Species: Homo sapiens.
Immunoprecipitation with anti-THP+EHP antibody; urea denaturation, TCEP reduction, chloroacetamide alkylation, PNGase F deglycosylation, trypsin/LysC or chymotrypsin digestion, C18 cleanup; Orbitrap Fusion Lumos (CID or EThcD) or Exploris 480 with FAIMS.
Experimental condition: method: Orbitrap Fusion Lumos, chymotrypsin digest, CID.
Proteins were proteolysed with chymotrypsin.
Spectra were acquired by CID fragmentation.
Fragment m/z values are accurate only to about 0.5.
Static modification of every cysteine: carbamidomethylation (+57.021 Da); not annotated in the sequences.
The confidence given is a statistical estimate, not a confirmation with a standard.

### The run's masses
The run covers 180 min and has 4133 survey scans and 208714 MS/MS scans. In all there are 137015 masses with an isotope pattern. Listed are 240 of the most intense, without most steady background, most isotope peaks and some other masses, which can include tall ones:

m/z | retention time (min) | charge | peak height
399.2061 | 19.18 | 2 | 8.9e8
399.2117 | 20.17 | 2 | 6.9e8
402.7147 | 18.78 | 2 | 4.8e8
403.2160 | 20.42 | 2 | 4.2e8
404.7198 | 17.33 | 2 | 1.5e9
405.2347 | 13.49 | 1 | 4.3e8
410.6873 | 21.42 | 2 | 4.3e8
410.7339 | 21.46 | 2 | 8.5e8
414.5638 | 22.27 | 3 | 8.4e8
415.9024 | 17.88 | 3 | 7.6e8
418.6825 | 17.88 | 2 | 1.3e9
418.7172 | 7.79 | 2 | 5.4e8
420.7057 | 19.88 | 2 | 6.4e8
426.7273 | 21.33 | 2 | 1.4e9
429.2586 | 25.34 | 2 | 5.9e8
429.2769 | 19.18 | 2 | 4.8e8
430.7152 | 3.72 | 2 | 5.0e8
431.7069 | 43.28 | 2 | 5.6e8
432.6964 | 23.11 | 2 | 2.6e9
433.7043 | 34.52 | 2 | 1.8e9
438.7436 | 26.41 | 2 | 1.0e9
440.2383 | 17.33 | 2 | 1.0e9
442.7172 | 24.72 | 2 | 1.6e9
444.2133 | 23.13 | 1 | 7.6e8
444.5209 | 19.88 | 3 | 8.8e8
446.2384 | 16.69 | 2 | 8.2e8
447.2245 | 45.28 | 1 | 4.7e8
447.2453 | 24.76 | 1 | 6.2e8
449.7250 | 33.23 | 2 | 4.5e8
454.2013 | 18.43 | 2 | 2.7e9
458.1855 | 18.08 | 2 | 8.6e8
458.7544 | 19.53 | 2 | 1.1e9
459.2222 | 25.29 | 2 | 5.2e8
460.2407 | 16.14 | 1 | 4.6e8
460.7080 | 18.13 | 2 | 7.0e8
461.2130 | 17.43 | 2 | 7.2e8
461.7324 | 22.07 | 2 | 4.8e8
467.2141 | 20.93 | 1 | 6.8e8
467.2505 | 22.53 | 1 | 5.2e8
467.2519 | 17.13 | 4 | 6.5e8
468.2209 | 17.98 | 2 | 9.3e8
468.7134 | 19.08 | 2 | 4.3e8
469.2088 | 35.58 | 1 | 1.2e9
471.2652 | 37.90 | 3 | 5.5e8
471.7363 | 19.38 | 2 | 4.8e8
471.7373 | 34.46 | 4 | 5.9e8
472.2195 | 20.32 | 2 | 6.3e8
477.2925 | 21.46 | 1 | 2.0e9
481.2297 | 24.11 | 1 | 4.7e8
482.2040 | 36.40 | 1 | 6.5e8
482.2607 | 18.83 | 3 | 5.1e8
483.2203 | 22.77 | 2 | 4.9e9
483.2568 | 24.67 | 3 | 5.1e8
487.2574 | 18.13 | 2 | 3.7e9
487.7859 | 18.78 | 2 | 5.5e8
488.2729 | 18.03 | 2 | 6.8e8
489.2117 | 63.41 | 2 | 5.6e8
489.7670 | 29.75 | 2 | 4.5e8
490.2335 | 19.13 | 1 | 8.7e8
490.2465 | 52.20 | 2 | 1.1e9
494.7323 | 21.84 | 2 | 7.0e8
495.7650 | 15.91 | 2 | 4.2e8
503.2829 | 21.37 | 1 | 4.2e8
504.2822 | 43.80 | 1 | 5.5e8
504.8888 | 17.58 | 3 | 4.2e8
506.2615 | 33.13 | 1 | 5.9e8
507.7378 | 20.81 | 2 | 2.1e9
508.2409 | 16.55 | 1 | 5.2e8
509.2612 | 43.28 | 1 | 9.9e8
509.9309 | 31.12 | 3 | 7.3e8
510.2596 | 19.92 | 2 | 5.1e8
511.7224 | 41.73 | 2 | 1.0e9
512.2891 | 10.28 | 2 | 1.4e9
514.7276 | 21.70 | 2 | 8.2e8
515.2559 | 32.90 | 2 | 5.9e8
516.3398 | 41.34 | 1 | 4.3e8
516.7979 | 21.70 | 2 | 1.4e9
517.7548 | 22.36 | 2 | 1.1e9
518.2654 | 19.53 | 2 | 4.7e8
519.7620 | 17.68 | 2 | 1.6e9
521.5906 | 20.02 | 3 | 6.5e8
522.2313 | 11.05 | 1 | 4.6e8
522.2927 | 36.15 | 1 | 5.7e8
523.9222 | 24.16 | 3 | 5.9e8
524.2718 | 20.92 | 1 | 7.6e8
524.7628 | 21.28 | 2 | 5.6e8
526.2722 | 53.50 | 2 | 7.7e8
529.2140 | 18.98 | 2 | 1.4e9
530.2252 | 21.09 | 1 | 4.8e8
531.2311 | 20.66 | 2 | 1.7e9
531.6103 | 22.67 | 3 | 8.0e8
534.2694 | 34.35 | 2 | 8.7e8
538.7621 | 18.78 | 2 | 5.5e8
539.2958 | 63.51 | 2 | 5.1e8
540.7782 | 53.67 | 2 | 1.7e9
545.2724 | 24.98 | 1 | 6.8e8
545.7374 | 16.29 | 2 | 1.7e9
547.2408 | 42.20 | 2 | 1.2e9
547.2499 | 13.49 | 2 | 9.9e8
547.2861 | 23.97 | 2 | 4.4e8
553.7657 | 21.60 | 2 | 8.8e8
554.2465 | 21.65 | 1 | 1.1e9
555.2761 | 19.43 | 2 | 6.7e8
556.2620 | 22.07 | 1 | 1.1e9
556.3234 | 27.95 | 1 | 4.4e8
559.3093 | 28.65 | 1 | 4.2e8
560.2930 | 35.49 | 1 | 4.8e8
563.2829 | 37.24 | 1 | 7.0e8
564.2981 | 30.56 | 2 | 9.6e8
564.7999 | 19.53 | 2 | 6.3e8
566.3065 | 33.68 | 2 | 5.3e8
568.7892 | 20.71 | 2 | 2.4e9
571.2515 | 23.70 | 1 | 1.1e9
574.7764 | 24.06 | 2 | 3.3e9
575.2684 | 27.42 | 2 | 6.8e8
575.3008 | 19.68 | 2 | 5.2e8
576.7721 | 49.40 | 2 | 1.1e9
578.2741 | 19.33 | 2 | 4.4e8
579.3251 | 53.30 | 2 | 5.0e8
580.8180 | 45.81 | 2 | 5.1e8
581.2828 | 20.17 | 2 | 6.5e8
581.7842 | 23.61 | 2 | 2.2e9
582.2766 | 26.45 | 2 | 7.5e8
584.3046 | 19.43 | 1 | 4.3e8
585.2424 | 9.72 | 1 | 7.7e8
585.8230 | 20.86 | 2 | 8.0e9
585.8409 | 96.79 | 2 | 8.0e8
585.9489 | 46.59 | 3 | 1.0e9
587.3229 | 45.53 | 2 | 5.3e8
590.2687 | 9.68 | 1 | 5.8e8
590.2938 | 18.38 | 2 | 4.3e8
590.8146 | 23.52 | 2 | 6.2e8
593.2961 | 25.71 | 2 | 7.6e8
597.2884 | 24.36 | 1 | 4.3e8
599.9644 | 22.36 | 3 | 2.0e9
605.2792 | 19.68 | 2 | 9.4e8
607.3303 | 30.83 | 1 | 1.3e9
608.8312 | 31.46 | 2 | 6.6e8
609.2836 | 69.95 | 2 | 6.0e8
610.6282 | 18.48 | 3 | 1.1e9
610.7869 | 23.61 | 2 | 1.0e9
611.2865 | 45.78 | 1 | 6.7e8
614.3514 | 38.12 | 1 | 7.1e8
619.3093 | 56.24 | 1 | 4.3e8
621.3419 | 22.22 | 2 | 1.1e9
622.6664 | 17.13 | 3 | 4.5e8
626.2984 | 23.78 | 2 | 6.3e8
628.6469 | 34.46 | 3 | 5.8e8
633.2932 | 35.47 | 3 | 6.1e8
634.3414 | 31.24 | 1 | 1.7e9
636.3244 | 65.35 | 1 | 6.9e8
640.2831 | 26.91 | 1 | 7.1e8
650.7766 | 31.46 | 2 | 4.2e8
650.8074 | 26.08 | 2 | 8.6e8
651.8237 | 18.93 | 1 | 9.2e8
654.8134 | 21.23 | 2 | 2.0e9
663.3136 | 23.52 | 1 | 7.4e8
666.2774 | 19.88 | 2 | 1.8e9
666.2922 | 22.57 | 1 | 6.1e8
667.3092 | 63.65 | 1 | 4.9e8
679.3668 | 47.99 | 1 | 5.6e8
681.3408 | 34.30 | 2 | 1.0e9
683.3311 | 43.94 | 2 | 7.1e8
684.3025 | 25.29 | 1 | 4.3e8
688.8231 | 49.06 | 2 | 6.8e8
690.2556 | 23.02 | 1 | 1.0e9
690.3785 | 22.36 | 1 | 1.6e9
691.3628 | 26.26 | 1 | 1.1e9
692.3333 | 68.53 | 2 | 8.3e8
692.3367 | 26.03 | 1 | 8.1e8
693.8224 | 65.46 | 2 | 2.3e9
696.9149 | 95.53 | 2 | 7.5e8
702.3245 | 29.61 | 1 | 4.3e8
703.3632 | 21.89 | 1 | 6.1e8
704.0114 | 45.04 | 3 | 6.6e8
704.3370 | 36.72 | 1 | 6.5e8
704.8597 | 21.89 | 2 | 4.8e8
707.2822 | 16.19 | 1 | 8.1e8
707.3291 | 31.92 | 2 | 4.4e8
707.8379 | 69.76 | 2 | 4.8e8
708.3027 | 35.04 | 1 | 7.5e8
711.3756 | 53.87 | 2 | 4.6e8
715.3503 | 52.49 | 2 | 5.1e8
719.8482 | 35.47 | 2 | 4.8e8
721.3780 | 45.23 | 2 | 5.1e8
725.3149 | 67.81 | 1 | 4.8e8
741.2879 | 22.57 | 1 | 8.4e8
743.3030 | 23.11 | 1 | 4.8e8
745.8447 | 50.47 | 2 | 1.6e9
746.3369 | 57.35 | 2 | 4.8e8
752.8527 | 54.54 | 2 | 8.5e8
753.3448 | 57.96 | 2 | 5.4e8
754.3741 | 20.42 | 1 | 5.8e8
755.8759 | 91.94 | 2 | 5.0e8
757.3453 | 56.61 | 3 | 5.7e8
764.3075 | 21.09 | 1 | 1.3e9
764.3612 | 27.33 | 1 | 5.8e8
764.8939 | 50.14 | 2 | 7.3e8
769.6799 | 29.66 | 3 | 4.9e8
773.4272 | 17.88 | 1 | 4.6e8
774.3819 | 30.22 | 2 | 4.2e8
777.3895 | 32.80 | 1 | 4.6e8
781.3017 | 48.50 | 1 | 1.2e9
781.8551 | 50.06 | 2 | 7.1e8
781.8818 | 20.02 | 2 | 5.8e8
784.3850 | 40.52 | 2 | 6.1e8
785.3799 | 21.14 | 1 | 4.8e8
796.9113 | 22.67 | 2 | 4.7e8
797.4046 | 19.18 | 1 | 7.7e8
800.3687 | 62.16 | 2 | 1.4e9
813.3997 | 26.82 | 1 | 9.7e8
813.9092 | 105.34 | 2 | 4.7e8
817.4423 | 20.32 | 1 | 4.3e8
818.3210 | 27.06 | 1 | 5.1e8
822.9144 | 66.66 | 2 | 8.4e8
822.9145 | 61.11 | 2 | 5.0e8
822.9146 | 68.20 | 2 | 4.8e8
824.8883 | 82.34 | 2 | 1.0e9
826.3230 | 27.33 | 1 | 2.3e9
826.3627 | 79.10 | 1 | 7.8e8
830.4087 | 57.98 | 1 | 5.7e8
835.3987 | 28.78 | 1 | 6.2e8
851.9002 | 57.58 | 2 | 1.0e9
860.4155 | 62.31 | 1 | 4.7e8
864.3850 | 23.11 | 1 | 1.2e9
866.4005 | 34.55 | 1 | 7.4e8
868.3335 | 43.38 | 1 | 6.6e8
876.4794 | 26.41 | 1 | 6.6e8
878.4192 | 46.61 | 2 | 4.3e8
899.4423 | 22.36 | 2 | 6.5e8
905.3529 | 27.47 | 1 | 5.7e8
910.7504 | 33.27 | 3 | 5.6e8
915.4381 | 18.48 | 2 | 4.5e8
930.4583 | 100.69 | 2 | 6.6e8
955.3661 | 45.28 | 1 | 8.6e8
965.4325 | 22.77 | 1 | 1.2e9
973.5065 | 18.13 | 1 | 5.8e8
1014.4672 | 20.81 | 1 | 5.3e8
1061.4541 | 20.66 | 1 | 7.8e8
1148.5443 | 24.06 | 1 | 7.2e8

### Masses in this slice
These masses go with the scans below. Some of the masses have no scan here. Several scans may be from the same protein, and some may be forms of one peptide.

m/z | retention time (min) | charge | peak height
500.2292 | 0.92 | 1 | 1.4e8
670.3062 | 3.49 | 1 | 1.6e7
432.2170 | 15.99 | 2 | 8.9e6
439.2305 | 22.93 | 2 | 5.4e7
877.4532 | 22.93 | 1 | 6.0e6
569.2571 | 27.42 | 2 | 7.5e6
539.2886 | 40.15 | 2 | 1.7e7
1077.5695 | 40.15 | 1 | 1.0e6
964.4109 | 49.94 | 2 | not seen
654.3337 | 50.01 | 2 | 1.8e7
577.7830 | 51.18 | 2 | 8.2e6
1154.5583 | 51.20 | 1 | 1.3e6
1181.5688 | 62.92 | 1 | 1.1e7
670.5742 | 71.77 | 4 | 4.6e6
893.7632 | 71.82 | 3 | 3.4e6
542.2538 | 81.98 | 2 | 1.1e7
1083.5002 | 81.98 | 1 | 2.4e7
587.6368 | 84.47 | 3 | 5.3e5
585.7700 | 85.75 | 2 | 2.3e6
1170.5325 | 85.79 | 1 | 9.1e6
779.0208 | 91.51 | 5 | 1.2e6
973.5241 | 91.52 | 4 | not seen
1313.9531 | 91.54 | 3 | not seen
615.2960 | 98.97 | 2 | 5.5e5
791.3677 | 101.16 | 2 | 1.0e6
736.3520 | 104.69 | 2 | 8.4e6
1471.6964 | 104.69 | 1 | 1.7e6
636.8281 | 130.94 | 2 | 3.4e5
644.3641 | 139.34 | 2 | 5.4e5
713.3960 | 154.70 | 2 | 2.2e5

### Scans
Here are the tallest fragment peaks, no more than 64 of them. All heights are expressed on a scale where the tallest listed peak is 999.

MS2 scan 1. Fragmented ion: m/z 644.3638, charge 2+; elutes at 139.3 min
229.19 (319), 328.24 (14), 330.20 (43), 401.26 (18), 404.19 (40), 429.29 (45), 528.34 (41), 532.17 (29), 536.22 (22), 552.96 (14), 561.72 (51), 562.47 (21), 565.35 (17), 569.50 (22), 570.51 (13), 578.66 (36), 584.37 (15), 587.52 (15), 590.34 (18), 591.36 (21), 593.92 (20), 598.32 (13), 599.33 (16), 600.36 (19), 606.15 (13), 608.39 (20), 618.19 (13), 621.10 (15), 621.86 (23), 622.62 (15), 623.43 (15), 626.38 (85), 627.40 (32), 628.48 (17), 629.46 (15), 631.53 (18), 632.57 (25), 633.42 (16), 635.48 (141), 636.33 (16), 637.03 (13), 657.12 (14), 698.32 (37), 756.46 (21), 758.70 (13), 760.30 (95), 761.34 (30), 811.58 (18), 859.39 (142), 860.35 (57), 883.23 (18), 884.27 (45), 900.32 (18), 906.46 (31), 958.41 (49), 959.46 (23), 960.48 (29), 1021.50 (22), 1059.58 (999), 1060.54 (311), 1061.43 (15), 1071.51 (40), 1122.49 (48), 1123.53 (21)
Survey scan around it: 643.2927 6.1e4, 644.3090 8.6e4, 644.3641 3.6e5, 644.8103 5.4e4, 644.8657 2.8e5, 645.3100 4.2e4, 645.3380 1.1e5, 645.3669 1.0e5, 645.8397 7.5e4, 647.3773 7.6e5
Proposed peptide: VDDFIEKLVPL, probability 0.99
Peak labels: 1059.58 [b9+], 229.19 [y2+], 1060.54 [b9+ isotope], 635.48 [precursor-H2O++], 330.20 [b3+], 698.32 [y6+], 960.48 [b8+], 569.50 [y5+]

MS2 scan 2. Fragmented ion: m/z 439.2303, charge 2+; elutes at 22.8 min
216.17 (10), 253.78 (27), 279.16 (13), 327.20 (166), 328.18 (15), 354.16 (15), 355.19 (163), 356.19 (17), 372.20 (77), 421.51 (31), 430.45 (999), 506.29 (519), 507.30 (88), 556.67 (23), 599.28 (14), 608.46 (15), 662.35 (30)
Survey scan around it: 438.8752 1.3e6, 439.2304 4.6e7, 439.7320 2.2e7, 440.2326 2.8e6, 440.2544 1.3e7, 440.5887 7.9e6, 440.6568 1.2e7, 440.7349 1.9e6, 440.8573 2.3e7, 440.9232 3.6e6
Proposed peptide: QSGVPSRF, probability 0.99
Peak labels: 430.45 [precursor-H2O++], 506.29 [y4+], 355.19 [b4-NH3+], 507.30 [y4+ isotope], 372.20 [b4+], 662.35 [y6+], 253.78 [y4++], 356.19 [b4-NH3+ isotope], 354.16 [b4-H2O+]

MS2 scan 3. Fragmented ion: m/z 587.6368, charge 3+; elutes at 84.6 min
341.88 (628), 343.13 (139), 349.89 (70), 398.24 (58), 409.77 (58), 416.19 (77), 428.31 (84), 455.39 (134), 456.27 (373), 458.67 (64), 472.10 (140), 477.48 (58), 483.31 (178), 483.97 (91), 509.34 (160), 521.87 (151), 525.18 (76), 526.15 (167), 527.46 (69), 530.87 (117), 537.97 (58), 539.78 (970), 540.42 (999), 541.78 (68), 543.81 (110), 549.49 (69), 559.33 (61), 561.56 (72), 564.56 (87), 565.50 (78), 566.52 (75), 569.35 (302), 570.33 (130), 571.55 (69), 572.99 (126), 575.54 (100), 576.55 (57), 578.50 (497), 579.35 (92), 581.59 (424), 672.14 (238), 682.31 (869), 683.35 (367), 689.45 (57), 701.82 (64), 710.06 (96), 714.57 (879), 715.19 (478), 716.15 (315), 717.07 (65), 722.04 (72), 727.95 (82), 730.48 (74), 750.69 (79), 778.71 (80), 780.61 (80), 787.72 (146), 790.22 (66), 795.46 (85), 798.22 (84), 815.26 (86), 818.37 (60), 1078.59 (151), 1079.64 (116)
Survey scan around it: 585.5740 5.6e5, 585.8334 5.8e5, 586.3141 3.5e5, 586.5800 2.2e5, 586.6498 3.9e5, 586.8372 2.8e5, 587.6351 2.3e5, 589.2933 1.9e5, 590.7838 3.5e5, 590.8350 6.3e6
Proposed peptide: HLGVGPEGAFLPPHQGF at M+1, probability 0.80; else something unlisted, probability 0.20
Peak labels: 539.78 [b11++], 682.31 [y6+], 341.88 [y6++], 581.59 [precursor-H2O+++], 683.35 [y6+ isotope], 483.31 [b10++], 1078.59 [b11+], 472.10 [y8++], 530.87 [b11-H2O++], 1079.64 [b11+ isotope], 795.46 [y7+], 798.22 [b16++], 818.37 [b9+], 409.77 [b9++], 398.24 [y7++]

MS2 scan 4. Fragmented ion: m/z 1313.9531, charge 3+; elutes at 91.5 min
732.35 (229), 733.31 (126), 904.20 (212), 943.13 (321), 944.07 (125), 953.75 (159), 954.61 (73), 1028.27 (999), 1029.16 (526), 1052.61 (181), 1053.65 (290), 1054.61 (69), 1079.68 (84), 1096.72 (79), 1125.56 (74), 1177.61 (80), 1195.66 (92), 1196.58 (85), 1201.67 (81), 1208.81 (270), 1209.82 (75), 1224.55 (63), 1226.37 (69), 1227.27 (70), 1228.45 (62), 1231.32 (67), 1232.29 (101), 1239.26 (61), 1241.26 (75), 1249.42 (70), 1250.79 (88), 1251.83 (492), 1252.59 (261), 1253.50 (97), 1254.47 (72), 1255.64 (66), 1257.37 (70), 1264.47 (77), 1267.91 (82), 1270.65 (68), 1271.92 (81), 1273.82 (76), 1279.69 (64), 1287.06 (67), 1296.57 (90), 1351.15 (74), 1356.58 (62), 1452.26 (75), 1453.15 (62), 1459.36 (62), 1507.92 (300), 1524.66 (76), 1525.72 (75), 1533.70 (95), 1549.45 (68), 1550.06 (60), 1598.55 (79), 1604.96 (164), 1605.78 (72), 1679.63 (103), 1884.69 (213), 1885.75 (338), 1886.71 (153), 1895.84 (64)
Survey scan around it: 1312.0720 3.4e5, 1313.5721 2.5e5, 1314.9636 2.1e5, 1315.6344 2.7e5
Proposed peptide: none found

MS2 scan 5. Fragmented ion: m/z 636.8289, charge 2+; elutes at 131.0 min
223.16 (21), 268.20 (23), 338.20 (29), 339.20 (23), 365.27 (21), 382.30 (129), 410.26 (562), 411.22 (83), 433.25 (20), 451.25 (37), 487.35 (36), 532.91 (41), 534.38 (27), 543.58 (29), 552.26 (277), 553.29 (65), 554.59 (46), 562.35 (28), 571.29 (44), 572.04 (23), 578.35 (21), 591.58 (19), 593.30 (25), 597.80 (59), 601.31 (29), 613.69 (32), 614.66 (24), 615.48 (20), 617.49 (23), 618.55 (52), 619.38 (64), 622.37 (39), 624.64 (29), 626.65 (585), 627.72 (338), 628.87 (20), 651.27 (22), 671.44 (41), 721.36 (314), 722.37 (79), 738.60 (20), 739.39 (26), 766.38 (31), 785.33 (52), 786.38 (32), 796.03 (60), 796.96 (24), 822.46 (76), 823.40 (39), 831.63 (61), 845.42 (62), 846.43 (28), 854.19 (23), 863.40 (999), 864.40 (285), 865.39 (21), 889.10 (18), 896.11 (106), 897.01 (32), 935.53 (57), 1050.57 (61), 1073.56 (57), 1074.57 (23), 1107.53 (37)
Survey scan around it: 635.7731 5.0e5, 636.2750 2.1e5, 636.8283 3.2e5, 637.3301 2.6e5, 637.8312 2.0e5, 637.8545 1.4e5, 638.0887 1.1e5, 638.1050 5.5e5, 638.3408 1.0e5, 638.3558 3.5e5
Proposed peptide: AGAPLPN(deam)VTLDGF, probability 0.98
Peak labels: 863.40 [y8+], 410.26 [b5+], 721.36 [b8+], 864.40 [y8+ isotope], 552.26 [y5+], 382.30 [a5+], 411.22 [b5+ isotope], 722.37 [b8+ isotope], 822.46 [b9+], 553.29 [y5+ isotope], 845.42 [y8-H2O+], 1050.57 [b11+], 935.53 [b10+], 1073.56 [y10+], 622.37 [b7+], 823.40 [b9+ isotope], 1107.53 [b12+], 451.25 [y4+], 766.38 [y7+], 338.20 [y3+], 1074.57 [y10+ isotope], 651.27 [y6+], 223.16 [y2+], 433.25 [y4-H2O+]

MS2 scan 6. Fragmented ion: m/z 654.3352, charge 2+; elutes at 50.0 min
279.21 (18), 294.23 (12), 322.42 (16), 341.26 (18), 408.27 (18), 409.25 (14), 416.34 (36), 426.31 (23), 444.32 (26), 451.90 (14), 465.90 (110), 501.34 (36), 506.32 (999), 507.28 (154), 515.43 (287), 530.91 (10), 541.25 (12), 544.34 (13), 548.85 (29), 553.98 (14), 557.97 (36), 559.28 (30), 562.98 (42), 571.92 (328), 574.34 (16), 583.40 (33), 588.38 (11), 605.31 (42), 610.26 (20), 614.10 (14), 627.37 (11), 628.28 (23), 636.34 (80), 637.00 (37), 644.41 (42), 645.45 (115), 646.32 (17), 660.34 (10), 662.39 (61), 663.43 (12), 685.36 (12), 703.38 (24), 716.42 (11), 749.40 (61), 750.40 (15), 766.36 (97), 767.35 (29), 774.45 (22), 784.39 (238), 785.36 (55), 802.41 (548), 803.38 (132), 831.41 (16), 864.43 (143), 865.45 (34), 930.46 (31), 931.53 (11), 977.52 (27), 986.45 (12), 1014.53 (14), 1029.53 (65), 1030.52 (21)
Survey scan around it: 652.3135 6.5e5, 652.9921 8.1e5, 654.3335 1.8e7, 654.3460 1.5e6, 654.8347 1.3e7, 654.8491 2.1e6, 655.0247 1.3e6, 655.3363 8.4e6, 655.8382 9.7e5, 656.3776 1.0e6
Compared with scan 2, this peptide measures about 430.21 Da heavier. The peaks in common include that scan's y4+ and y6+. Shifted by that mass: scan 2's b4+ to 802.41 (b9+ here).
Proposed peptide: AASSLQ(deam)SGVPSRF, probability 0.95
Peak labels: 506.32 [y4+], 802.41 [b9+], 571.92 [b12++], 784.39 [b9-H2O+], 507.28 [y4+ isotope], 803.38 [b9+ isotope], 645.45 [precursor-H2O++], 662.39 [y6+], 749.40 [y7+], 644.41 [y6-H2O+], 605.31 [y5+], 583.40 [y11++], 559.28 [b6+], 703.38 [b8+], 628.28 [b7-H2O+], 774.45 [a9+], 750.40 [y7+ isotope], 663.43 [y6+ isotope]

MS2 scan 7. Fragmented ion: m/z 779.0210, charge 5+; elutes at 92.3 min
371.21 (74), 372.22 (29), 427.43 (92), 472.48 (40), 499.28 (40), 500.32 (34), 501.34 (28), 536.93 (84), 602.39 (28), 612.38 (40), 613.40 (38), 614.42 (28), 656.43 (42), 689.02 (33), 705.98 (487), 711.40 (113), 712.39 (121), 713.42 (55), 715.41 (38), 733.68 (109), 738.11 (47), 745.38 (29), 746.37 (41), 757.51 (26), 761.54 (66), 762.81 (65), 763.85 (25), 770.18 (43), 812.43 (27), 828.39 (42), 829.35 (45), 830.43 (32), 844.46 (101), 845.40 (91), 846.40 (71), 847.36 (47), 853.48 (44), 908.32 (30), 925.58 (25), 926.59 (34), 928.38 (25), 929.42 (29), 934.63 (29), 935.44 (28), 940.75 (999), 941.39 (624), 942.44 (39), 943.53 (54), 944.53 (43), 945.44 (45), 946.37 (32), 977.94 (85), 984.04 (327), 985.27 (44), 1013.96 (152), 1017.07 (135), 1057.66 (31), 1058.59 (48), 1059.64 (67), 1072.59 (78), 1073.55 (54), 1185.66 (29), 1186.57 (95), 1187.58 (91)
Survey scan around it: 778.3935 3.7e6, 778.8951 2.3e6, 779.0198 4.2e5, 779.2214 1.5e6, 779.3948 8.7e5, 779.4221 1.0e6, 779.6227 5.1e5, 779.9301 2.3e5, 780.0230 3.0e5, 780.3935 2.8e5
Proposed peptide: TGKTITLEVEPSDTIENVKAKIQDKEGIPPDQQRL, probability 0.90
Peak labels: 940.75 [y25+++], 1013.96 [b28+++], 844.46 [b8+], 427.43 [y7++], 536.93 [b10++], 1072.59 [b10+], 371.21 [b4-NH3+], 943.53 [b9+], 1073.55 [b10+ isotope], 853.48 [y7+], 715.41 [b7+], 602.39 [b6+]

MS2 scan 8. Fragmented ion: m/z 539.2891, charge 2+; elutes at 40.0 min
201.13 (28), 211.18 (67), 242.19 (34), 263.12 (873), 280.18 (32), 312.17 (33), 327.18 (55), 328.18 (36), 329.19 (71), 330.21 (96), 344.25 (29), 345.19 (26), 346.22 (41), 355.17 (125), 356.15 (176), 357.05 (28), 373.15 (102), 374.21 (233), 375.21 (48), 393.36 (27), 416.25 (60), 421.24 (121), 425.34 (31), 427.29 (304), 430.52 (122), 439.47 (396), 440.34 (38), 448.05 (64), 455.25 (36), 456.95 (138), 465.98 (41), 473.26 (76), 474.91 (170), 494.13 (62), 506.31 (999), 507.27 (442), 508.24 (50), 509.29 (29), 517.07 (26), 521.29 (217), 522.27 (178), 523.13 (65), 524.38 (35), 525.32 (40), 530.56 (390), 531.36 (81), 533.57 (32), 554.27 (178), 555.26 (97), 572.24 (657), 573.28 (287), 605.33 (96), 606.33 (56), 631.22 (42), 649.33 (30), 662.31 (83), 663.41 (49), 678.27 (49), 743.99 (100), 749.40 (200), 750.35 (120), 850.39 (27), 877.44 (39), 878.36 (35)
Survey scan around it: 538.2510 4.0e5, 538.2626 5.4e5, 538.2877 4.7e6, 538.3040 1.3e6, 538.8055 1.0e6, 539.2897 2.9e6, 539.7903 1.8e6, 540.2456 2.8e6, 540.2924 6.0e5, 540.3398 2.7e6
Compared with scan 2, the neutral mass is about 200.12 Da heavier. Recurring here: scan 2's y4+ and y6+. Moved by the same mass: that scan's b4+ to 572.24 (b6+ here).
Proposed peptide: SLQSGVPSRF, probability 0.99
Peak labels: 506.31 [y4+], 572.24 [b6+], 507.27 [y4+ isotope], 439.47 [y8++], 530.56 [precursor-H2O++], 573.28 [b6+ isotope], 749.40 [y7+], 554.27 [b6-H2O+], 456.95 [b9++], 750.35 [y7+ isotope], 605.33 [y5+], 662.31 [y6+], 473.26 [b5+], 329.19 [b3+], 416.25 [b4+], 877.44 [y8+], 455.25 [b5-H2O+], 312.17 [b3-NH3+], 201.13 [b2+]

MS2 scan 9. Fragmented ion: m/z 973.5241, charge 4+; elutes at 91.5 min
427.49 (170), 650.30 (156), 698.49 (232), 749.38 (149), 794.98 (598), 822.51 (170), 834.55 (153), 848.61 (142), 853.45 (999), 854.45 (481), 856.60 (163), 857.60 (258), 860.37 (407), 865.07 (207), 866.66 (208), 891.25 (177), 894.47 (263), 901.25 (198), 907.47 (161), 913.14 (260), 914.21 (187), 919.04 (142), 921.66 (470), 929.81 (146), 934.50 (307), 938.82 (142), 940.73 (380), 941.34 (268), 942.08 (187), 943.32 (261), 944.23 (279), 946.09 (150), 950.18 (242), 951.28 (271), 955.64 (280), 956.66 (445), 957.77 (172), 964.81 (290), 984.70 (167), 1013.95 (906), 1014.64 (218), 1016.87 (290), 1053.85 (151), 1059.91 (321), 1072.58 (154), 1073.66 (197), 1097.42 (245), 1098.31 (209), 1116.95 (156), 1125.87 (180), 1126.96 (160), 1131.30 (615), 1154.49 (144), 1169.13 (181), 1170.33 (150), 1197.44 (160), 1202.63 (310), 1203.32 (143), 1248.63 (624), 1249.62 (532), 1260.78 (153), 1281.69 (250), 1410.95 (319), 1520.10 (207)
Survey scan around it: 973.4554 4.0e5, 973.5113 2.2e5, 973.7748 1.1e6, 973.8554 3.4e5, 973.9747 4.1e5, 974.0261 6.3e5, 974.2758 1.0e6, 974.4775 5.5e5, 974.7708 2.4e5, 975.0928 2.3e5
Same neutral mass as scan 7, at another charge. The peaks in common include that scan's b10+, b28+++, y7+, y7++ and y25+++.
Proposed peptide: TGKTITLEVEPSDTIENVKAKIQDKEGIPPDQQRL, probability 0.90
Peak labels: 853.45 [y7+], 1013.95 [b28+++], 1248.63 [b23++], 1131.30 [y30+++], 854.45 [y7+ isotope], 940.73 [y25+++], 1059.91 [y28+++], 1202.63 [y32+++], 964.81 [b18++], 1016.87 [y27+++], 955.64 [b18-H2O++], 1097.42 [y29+++], 698.49 [y12++ or b7-NH3+], 1520.10 [b28++], 427.49 [y7++], 1072.58 [b10+], 1260.78 [y22++]

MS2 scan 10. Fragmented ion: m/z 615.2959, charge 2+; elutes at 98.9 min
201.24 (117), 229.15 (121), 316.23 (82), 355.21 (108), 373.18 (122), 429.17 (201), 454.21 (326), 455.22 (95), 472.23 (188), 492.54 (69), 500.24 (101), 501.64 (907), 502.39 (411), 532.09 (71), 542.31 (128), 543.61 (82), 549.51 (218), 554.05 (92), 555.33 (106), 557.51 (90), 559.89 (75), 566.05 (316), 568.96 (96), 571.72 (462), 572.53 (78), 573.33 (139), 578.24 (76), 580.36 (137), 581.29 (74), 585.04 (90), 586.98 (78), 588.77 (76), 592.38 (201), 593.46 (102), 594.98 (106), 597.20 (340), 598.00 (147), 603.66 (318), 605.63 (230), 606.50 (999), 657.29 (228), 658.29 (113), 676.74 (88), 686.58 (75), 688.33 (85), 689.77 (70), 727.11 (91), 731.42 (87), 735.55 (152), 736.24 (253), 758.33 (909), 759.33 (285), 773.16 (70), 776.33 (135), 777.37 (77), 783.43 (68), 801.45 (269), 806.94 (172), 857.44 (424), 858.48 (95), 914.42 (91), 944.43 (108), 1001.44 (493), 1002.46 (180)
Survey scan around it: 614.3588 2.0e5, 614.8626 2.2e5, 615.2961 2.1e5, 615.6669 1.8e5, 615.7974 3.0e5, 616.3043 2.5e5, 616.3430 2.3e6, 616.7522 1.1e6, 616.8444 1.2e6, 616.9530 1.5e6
Proposed peptide: DLGSVTDILCH, probability 0.99
Peak labels: 606.50 [precursor-H2O++], 758.33 [y6+], 501.64 [y9++], 1001.44 [y9+], 857.44 [y7+], 454.21 [b5-H2O+], 759.33 [y6+ isotope], 801.45 [b8+], 657.29 [y5+], 429.17 [y3+], 472.23 [b5+], 1002.46 [y9+ isotope], 573.33 [b6+], 542.31 [y4+], 373.18 [b4+], 229.15 [b2+], 658.29 [y5+ isotope], 355.21 [b4-H2O+], 944.43 [y8+], 555.33 [b6-H2O+], 455.22 [b5-H2O+ isotope], 858.48 [y7+ isotope], 914.42 [b9+], 688.33 [b7+], 316.23 [y2+], 783.43 [b8-H2O+]

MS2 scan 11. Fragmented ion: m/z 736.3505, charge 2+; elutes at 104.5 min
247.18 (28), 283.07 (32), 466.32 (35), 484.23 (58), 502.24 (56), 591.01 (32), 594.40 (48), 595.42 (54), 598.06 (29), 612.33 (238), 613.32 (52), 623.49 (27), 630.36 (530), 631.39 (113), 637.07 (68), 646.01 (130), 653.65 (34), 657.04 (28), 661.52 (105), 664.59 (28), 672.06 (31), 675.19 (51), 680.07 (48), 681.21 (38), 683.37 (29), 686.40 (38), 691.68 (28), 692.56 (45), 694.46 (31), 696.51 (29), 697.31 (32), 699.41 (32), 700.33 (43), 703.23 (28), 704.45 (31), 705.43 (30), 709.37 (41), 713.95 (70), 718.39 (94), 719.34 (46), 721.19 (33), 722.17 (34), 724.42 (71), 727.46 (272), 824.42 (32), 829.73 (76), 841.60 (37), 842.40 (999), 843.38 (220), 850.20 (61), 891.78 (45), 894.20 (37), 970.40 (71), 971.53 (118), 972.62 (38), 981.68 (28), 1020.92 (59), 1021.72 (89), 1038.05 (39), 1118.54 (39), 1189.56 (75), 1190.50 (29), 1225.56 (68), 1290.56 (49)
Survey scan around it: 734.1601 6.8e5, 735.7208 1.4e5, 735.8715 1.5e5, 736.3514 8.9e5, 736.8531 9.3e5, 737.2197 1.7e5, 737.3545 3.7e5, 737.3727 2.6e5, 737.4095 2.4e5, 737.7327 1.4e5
Proposed peptide: TISSLQPEDFATY, probability 0.99
Peak labels: 842.40 [y7+], 630.36 [b6+], 612.33 [b6-H2O+], 843.38 [y7+ isotope], 971.53 [b9+], 631.39 [b6+ isotope], 1189.56 [b11+], 970.40 [y8+], 502.24 [b5+], 1290.56 [b12+], 709.37 [b7-H2O+], 1118.54 [b10+], 972.62 [b9+ isotope], 283.07 [y2+], 699.41 [a7+], 824.42 [y7-H2O+], 1190.50 [b11+ isotope]

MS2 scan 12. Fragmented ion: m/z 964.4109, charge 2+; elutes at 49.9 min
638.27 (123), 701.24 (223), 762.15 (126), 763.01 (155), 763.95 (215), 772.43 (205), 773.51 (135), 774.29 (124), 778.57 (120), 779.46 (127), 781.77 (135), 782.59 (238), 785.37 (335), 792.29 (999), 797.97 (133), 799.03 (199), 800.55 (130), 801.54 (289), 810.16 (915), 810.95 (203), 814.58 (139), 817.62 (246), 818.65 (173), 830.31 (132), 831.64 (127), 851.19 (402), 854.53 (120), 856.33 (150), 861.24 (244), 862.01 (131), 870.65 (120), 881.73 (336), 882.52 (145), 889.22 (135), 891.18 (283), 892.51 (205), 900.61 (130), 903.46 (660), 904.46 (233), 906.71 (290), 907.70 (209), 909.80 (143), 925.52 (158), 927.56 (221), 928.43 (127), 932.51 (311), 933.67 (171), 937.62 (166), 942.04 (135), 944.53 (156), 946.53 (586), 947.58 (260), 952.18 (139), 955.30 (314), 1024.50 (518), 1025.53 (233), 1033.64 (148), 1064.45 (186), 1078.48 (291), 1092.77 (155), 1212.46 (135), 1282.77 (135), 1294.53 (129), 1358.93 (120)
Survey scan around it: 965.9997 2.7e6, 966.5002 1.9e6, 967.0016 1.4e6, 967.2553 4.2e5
Proposed peptide: DTN(deam)SSKSTSSFPCPAGHF, probability 0.65; else something unlisted, probability 0.35
Peak labels: 785.37 [y7+], 955.30 [precursor-H2O++], 932.51 [y8+], 799.03 [y15++], 933.67 [y8+ isotope], 1294.53 [y12+]

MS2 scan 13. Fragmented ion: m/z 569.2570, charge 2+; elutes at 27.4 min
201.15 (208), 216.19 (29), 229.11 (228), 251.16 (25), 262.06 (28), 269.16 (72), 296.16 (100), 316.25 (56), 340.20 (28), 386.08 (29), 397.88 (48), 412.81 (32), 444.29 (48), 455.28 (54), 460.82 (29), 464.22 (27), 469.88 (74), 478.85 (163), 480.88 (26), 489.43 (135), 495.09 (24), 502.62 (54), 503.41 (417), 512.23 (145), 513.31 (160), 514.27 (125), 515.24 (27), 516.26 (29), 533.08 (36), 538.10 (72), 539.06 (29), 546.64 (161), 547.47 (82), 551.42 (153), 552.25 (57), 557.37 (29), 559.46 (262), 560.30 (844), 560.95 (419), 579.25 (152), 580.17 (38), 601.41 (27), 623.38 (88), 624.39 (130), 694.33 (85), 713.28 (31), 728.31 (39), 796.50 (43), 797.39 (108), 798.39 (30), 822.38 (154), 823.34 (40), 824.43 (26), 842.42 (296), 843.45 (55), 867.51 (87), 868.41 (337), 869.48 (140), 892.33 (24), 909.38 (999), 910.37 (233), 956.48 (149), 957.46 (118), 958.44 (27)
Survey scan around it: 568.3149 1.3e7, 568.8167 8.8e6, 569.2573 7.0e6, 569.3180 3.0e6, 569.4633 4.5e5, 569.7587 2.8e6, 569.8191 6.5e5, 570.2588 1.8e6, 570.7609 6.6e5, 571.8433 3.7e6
Proposed peptide: DLSKDPGENY, probability 0.99
Peak labels: 909.38 [y8+], 560.30 [precursor-H2O++], 842.42 [b8+], 910.37 [y8+ isotope], 229.11 [b2+], 201.15 [a2+], 478.85 [b9++], 822.38 [y7+], 579.25 [y5+], 956.48 [b9+], 512.23 [y9++], 296.16 [y2+], 694.33 [y6+], 316.25 [b3+], 843.45 [b8+ isotope], 455.28 [y8++], 444.29 [b4+], 823.34 [y7+ isotope], 580.17 [y5+ isotope], 713.28 [b7+], 464.22 [y4-H2O+], 892.33 [y8-NH3+]

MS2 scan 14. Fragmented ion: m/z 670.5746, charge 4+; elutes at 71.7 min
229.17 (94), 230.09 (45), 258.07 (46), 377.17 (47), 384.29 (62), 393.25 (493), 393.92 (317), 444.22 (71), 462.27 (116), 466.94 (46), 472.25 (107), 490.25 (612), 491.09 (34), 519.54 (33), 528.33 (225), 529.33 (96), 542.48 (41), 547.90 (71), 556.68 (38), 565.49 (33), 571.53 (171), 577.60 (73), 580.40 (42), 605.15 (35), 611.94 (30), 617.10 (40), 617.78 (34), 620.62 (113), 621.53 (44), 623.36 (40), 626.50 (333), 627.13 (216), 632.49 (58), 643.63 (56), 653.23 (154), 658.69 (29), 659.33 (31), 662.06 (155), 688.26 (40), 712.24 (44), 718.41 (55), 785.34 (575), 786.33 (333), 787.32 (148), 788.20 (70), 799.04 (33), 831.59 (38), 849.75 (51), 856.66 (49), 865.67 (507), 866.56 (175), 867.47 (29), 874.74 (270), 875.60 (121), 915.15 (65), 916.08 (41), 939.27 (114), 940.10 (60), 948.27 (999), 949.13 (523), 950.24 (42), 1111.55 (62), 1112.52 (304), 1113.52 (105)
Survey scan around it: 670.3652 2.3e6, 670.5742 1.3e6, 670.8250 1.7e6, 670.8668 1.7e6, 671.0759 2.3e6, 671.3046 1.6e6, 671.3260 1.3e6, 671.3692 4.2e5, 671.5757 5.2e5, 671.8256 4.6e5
Proposed peptide: KAAIPSALDTN(deam)SSKSTSSFPCPAGHF, probability 0.85; else something unlisted, probability 0.15
Peak labels: 948.27 [b19++], 785.34 [y7+], 865.67 [b18-H2O++], 393.25 [y7++], 786.33 [y7+ isotope], 874.74 [b18++], 528.33 [y5+], 571.53 [y16+++], 529.33 [y5+ isotope], 384.29 [b4+], 856.66 [y16++], 542.48 [b11++], 688.26 [y6+], 799.04 [y15++]

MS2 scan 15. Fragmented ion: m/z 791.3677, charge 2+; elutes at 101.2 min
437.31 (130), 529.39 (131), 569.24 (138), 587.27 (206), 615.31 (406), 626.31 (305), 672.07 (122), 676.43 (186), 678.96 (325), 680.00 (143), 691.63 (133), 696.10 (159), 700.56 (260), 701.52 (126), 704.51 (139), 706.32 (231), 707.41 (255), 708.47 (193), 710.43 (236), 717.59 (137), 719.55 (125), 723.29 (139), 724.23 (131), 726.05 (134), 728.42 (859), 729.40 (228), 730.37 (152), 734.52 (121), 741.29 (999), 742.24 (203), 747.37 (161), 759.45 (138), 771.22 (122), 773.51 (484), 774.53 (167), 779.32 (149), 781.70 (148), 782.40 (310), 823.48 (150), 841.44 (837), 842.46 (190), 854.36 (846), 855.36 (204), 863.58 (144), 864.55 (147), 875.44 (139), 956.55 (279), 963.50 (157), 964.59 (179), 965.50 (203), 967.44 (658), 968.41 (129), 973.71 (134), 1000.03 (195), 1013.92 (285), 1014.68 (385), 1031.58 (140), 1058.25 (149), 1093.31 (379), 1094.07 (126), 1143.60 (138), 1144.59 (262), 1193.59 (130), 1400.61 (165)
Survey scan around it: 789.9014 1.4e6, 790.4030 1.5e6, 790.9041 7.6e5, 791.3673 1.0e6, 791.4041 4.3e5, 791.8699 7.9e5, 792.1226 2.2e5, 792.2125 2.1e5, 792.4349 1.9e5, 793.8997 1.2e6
Proposed peptide: LDTGDIIIDGGNSEY, probability 0.90
Peak labels: 741.29 [y7+], 728.42 [b7+], 854.36 [y8+], 841.44 [b8+], 967.44 [y9+], 615.31 [b6+], 782.40 [precursor-H2O++], 626.31 [y6+], 956.55 [b9+], 710.43 [b7-H2O+], 729.40 [b7+ isotope], 587.27 [a6+], 855.36 [y8+ isotope], 742.24 [y7+ isotope], 842.46 [b8+ isotope], 1400.61 [b14+], 823.48 [b8-H2O+], 723.29 [y7-H2O+], 569.24 [y5+], 968.41 [y9+ isotope]

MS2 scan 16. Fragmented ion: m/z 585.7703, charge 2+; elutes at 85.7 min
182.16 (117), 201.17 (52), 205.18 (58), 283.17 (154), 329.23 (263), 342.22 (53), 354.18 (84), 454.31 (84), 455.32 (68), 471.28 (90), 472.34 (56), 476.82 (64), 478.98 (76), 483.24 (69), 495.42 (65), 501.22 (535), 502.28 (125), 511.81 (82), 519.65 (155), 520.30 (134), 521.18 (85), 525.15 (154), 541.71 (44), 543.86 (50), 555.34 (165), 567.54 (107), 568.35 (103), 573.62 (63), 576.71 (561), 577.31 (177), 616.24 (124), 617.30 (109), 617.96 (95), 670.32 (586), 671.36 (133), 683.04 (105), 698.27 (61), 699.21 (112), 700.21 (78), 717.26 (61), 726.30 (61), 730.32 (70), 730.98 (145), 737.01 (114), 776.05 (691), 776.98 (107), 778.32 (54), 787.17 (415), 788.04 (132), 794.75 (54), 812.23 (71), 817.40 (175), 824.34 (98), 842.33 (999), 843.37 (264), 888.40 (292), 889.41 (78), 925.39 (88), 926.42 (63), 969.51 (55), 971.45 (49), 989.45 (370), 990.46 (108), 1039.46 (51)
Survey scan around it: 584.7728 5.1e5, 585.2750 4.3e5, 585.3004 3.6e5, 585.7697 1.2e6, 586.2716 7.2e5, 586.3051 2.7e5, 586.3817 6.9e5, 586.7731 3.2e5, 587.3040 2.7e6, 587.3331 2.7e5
Against scan 11, this peptide measures about 301.16 Da lighter. Recurring here: scan 11's y2+ and y7+. Moved by the same mass: that scan's b5+ to 201.17 (b2+ here), b6+ to 329.23 (b3+ here), b9+ to 670.32 (b6+ here), b10+ to 817.40 (b7+ here), b11+ to 888.40 (b8+ here).
Proposed peptide: SLQPEDFATY, probability 0.99
Peak labels: 842.33 [y7+], 670.32 [b6+], 576.71 [precursor-H2O++], 501.22 [y4+], 989.45 [b9+], 888.40 [b8+], 843.37 [y7+ isotope], 329.23 [b3+], 817.40 [b7+], 555.34 [b5+], 283.17 [y2+], 671.36 [b6+ isotope], 502.28 [y4+ isotope], 616.24 [y5+], 182.16 [y1+], 990.46 [b9+ isotope], 824.34 [y7-H2O+], 354.18 [y3+], 889.41 [b8+ isotope], 483.24 [y4-H2O+], 201.17 [b2+], 971.45 [b9-H2O+]

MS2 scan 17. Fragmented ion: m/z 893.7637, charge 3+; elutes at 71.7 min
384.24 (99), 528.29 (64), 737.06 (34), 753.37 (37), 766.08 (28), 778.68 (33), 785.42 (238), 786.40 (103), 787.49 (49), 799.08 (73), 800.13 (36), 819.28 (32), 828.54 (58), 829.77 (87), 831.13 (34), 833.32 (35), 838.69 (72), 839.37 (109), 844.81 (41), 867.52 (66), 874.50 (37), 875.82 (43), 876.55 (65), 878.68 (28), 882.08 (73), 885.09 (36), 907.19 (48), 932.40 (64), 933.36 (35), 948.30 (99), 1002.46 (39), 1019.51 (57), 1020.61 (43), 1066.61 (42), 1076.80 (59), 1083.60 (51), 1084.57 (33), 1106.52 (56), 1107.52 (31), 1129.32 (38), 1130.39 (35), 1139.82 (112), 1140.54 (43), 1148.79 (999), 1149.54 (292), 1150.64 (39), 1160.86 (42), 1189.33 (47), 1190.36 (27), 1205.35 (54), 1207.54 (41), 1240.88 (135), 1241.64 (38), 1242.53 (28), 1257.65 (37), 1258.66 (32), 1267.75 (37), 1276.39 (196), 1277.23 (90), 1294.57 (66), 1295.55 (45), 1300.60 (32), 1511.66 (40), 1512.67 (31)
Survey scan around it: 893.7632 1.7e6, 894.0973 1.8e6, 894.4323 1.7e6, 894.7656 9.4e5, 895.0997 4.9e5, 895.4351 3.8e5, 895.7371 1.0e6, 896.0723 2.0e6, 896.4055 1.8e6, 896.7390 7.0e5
The same neutral mass as scan 14, at another charge and at about the same time. Shared peaks include scan 14's b4+, b18++, b19++, y5+, y7+ and y15++.
Proposed peptide: KAAIPSALDTN(deam)SSKSTSSFPCPAGHF, probability 0.95
Peak labels: 1148.79 [y22++], 785.42 [y7+], 1276.39 [y25++], 1240.88 [y24++], 1139.82 [y22-H2O++], 786.40 [y7+ isotope], 948.30 [b19++], 384.24 [b4+], 799.08 [y15++], 1294.57 [y12+], 867.52 [b9+], 932.40 [y8+], 528.29 [y5+], 1019.51 [y9+], 1106.52 [y10+], 1083.60 [b11+], 1189.33 [b24++], 1295.55 [y12+ isotope], 1020.61 [y9+ isotope], 1066.61 [b11-NH3+], 1207.54 [y11+], 874.50 [b18++], 933.36 [y8+ isotope], 831.13 [b17++], 737.06 [b15++], 1084.57 [b11+ isotope], 1107.52 [y10+ isotope]

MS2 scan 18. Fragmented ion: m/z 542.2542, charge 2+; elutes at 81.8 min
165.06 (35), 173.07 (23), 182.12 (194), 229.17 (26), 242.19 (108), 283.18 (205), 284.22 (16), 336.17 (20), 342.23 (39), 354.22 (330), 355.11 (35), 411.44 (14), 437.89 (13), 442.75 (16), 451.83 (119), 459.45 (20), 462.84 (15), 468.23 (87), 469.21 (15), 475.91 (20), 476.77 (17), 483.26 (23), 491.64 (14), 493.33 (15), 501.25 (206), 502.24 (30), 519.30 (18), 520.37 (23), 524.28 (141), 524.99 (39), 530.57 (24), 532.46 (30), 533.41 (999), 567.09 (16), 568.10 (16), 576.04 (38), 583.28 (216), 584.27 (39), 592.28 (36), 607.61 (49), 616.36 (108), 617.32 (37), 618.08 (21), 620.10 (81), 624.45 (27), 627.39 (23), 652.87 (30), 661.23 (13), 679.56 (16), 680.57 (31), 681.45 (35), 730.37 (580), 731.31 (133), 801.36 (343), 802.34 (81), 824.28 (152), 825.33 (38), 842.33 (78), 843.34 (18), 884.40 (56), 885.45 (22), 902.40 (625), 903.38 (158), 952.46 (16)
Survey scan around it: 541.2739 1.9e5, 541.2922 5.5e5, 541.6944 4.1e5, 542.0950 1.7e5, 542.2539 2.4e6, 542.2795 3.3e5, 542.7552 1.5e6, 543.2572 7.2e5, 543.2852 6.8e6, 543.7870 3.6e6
Compared with scan 16, the neutral mass is about 87.03 Da lighter. Shared peaks include that scan's y1+, y2+, y3+, y4+, y5+ and y7+. Shifted by that mass: that scan's b3+ to 242.19 (b2+ here), b5+ to 468.23 (b4+ here), b6+ to 583.28 (b5+ here), b7+ to 730.37 (b6+ here), b8+ to 801.36 (b7+ here).
Proposed peptide: LQPEDFATY, probability 0.99
Peak labels: 533.41 [precursor-H2O++], 902.40 [b8+], 730.37 [b6+], 801.36 [b7+], 354.22 [y3+], 583.28 [b5+], 501.25 [y4+], 283.18 [y2+], 182.12 [y1+], 903.38 [b8+ isotope], 824.28 [y7-H2O+], 731.31 [b6+ isotope], 242.19 [b2+], 616.36 [y5+], 468.23 [b4+], 802.34 [b7+ isotope], 842.33 [y7+], 884.40 [b8-H2O+], 584.27 [b5+ isotope], 825.33 [y7-H2O+ isotope], 617.32 [y5+ isotope], 165.06 [y1-NH3+], 355.11 [y3+ isotope], 502.24 [y4+ isotope], 483.26 [y4-H2O+], 336.17 [y3-H2O+], 843.34 [y7+ isotope], 469.21 [b4+ isotope]

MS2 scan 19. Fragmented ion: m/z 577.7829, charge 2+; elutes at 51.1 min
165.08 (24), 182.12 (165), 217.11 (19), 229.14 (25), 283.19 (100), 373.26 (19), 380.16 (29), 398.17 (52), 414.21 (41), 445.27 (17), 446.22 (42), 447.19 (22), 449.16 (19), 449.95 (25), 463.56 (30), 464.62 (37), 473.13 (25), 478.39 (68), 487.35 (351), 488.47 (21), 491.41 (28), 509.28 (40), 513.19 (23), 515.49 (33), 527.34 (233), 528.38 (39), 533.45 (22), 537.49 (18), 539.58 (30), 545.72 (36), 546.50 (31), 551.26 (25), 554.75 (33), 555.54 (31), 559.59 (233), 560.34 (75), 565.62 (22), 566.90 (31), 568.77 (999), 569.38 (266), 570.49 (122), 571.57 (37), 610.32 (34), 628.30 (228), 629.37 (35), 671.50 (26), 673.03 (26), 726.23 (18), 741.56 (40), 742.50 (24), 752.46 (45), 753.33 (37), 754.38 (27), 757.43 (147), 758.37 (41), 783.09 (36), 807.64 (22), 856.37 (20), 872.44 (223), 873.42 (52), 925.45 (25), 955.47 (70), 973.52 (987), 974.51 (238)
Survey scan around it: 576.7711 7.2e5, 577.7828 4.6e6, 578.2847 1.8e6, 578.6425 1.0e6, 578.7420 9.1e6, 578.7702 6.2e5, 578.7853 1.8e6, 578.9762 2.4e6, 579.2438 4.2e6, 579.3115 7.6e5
Proposed peptide: KGLN(deam)LTEDTY, probability 0.98
Peak labels: 568.77 [precursor-H2O++], 973.52 [b9+], 487.35 [b9++], 974.51 [b9+ isotope], 527.34 [b5+], 628.30 [y5+], 872.44 [b8+], 182.12 [y1+], 757.43 [b7+], 283.19 [y2+], 955.47 [b9-H2O+], 873.42 [b8+ isotope], 398.17 [y3+], 758.37 [b7+ isotope], 414.21 [b4+], 528.38 [b5+ isotope], 629.37 [y5+ isotope], 380.16 [y3-H2O+], 856.37 [y7+]

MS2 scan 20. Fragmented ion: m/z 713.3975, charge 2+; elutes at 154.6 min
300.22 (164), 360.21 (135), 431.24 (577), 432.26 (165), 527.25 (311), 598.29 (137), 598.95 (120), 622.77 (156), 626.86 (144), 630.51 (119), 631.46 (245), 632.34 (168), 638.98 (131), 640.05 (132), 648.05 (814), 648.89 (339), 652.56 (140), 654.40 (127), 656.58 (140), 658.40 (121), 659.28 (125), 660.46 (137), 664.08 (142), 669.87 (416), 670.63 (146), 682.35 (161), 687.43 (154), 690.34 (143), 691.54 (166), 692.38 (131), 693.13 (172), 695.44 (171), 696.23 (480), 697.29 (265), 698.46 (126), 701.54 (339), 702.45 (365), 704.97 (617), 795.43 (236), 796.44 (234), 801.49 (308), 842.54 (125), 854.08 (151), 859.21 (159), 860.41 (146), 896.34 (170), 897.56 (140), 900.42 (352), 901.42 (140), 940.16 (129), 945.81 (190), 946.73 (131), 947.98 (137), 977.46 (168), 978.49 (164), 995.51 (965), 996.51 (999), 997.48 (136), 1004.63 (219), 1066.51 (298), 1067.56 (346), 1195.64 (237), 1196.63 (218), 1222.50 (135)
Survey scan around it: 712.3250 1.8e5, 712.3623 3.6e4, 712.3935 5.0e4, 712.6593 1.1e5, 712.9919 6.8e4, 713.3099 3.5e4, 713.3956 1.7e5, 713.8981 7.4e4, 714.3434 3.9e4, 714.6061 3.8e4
Proposed peptide: GGLPLEEVTVAEVL, probability 0.99
Peak labels: 995.51 [b10+], 431.24 [y4+], 696.23 [b7+], 1066.51 [b11+], 697.29 [b7+ isotope], 631.46 [y6+], 1195.64 [b12+], 795.43 [b8+], 1196.63 [b12+ isotope], 896.34 [b9+], 977.46 [b10-H2O+], 432.26 [y4+ isotope], 360.21 [y3+]

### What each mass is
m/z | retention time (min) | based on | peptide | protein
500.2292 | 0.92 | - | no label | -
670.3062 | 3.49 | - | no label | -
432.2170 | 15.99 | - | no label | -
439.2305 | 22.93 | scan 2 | QSGVPSRF | IGKV1-39 (or a close relative)
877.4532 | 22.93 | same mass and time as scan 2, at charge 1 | QSGVPSRF | IGKV1-39 (or a close relative)
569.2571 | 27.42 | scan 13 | DLSKDPGENY | ARSA
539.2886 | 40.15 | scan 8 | SLQSGVPSRF | IGKV1-39 (or a close relative)
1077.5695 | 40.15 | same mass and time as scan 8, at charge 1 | SLQSGVPSRF | IGKV1-39 (or a close relative)
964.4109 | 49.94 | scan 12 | DTN(deam)SSKSTSSFPCPAGHF (uncertain) | LGALS3BP, if the peptide is right
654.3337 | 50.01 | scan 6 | AASSLQ(deam)SGVPSRF | IGKV1-39 (or a close relative)
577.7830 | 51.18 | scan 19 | KGLN(deam)LTEDTY | LGALS3BP
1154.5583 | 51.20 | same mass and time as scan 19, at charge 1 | KGLN(deam)LTEDTY | LGALS3BP
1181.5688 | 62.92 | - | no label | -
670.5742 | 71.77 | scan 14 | KAAIPSALDTN(deam)SSKSTSSFPCPAGHF | LGALS3BP
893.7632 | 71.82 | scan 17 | KAAIPSALDTN(deam)SSKSTSSFPCPAGHF | LGALS3BP
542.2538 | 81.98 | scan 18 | LQPEDFATY | IGKV1-39 (or a close relative)
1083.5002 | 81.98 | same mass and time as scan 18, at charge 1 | LQPEDFATY | IGKV1-39 (or a close relative)
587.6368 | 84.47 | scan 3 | HLGVGPEGAFLPPHQGF at M+1 (uncertain) | ARSA, if the peptide is right
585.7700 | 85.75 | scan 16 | SLQPEDFATY | IGKV1-39 (or a close relative)
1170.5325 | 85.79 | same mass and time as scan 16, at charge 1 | SLQPEDFATY | IGKV1-39 (or a close relative)
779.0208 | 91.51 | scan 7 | TGKTITLEVEPSDTIENVKAKIQDKEGIPPDQQRL | UBA52 (or a close relative)
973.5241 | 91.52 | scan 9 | TGKTITLEVEPSDTIENVKAKIQDKEGIPPDQQRL | UBA52 (or a close relative)
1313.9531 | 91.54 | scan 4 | no label | -
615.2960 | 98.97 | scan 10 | DLGSVTDILCH | MAN2A1
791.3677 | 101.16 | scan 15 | LDTGDIIIDGGNSEY | PGD
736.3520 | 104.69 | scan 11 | TISSLQPEDFATY | IGKV1-39 (or a close relative)
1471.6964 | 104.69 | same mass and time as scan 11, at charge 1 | TISSLQPEDFATY | IGKV1-39 (or a close relative)
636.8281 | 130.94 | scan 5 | AGAPLPN(deam)VTLDGF | ARSA
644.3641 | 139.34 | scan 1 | VDDFIEKLVPL | PGD
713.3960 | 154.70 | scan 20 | GGLPLEEVTVAEVL | ARSA

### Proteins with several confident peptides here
- Scans 1 and 15: 2 peptides of 6-phosphogluconate dehydrogenase, decarboxylating (PGD, P52209). These scans cover residues 81-106 of its 483 residues.
- Scans 2, 6, 8, 11, 16 and 18: 6 peptides of Immunoglobulin kappa variable 1-39 (IGKV1-39, P01597). These scans cover residues 72-84 and 96-108 of its 117 residues. Each could also come from a close relative.
- Scans 5, 13 and 20: 3 peptides of Arylsulfatase A (ARSA, P15289). These scans cover residues 98-111, 344-356 and 430-439 of its 507 residues. Scan 3 may belong here too.
- Scans 14, 17 and 19: 2 peptides of Galectin-3-binding protein (LGALS3BP, Q08380). These scans cover residues 395-404 and 541-566 of its 585 residues. Scan 12 may belong here too.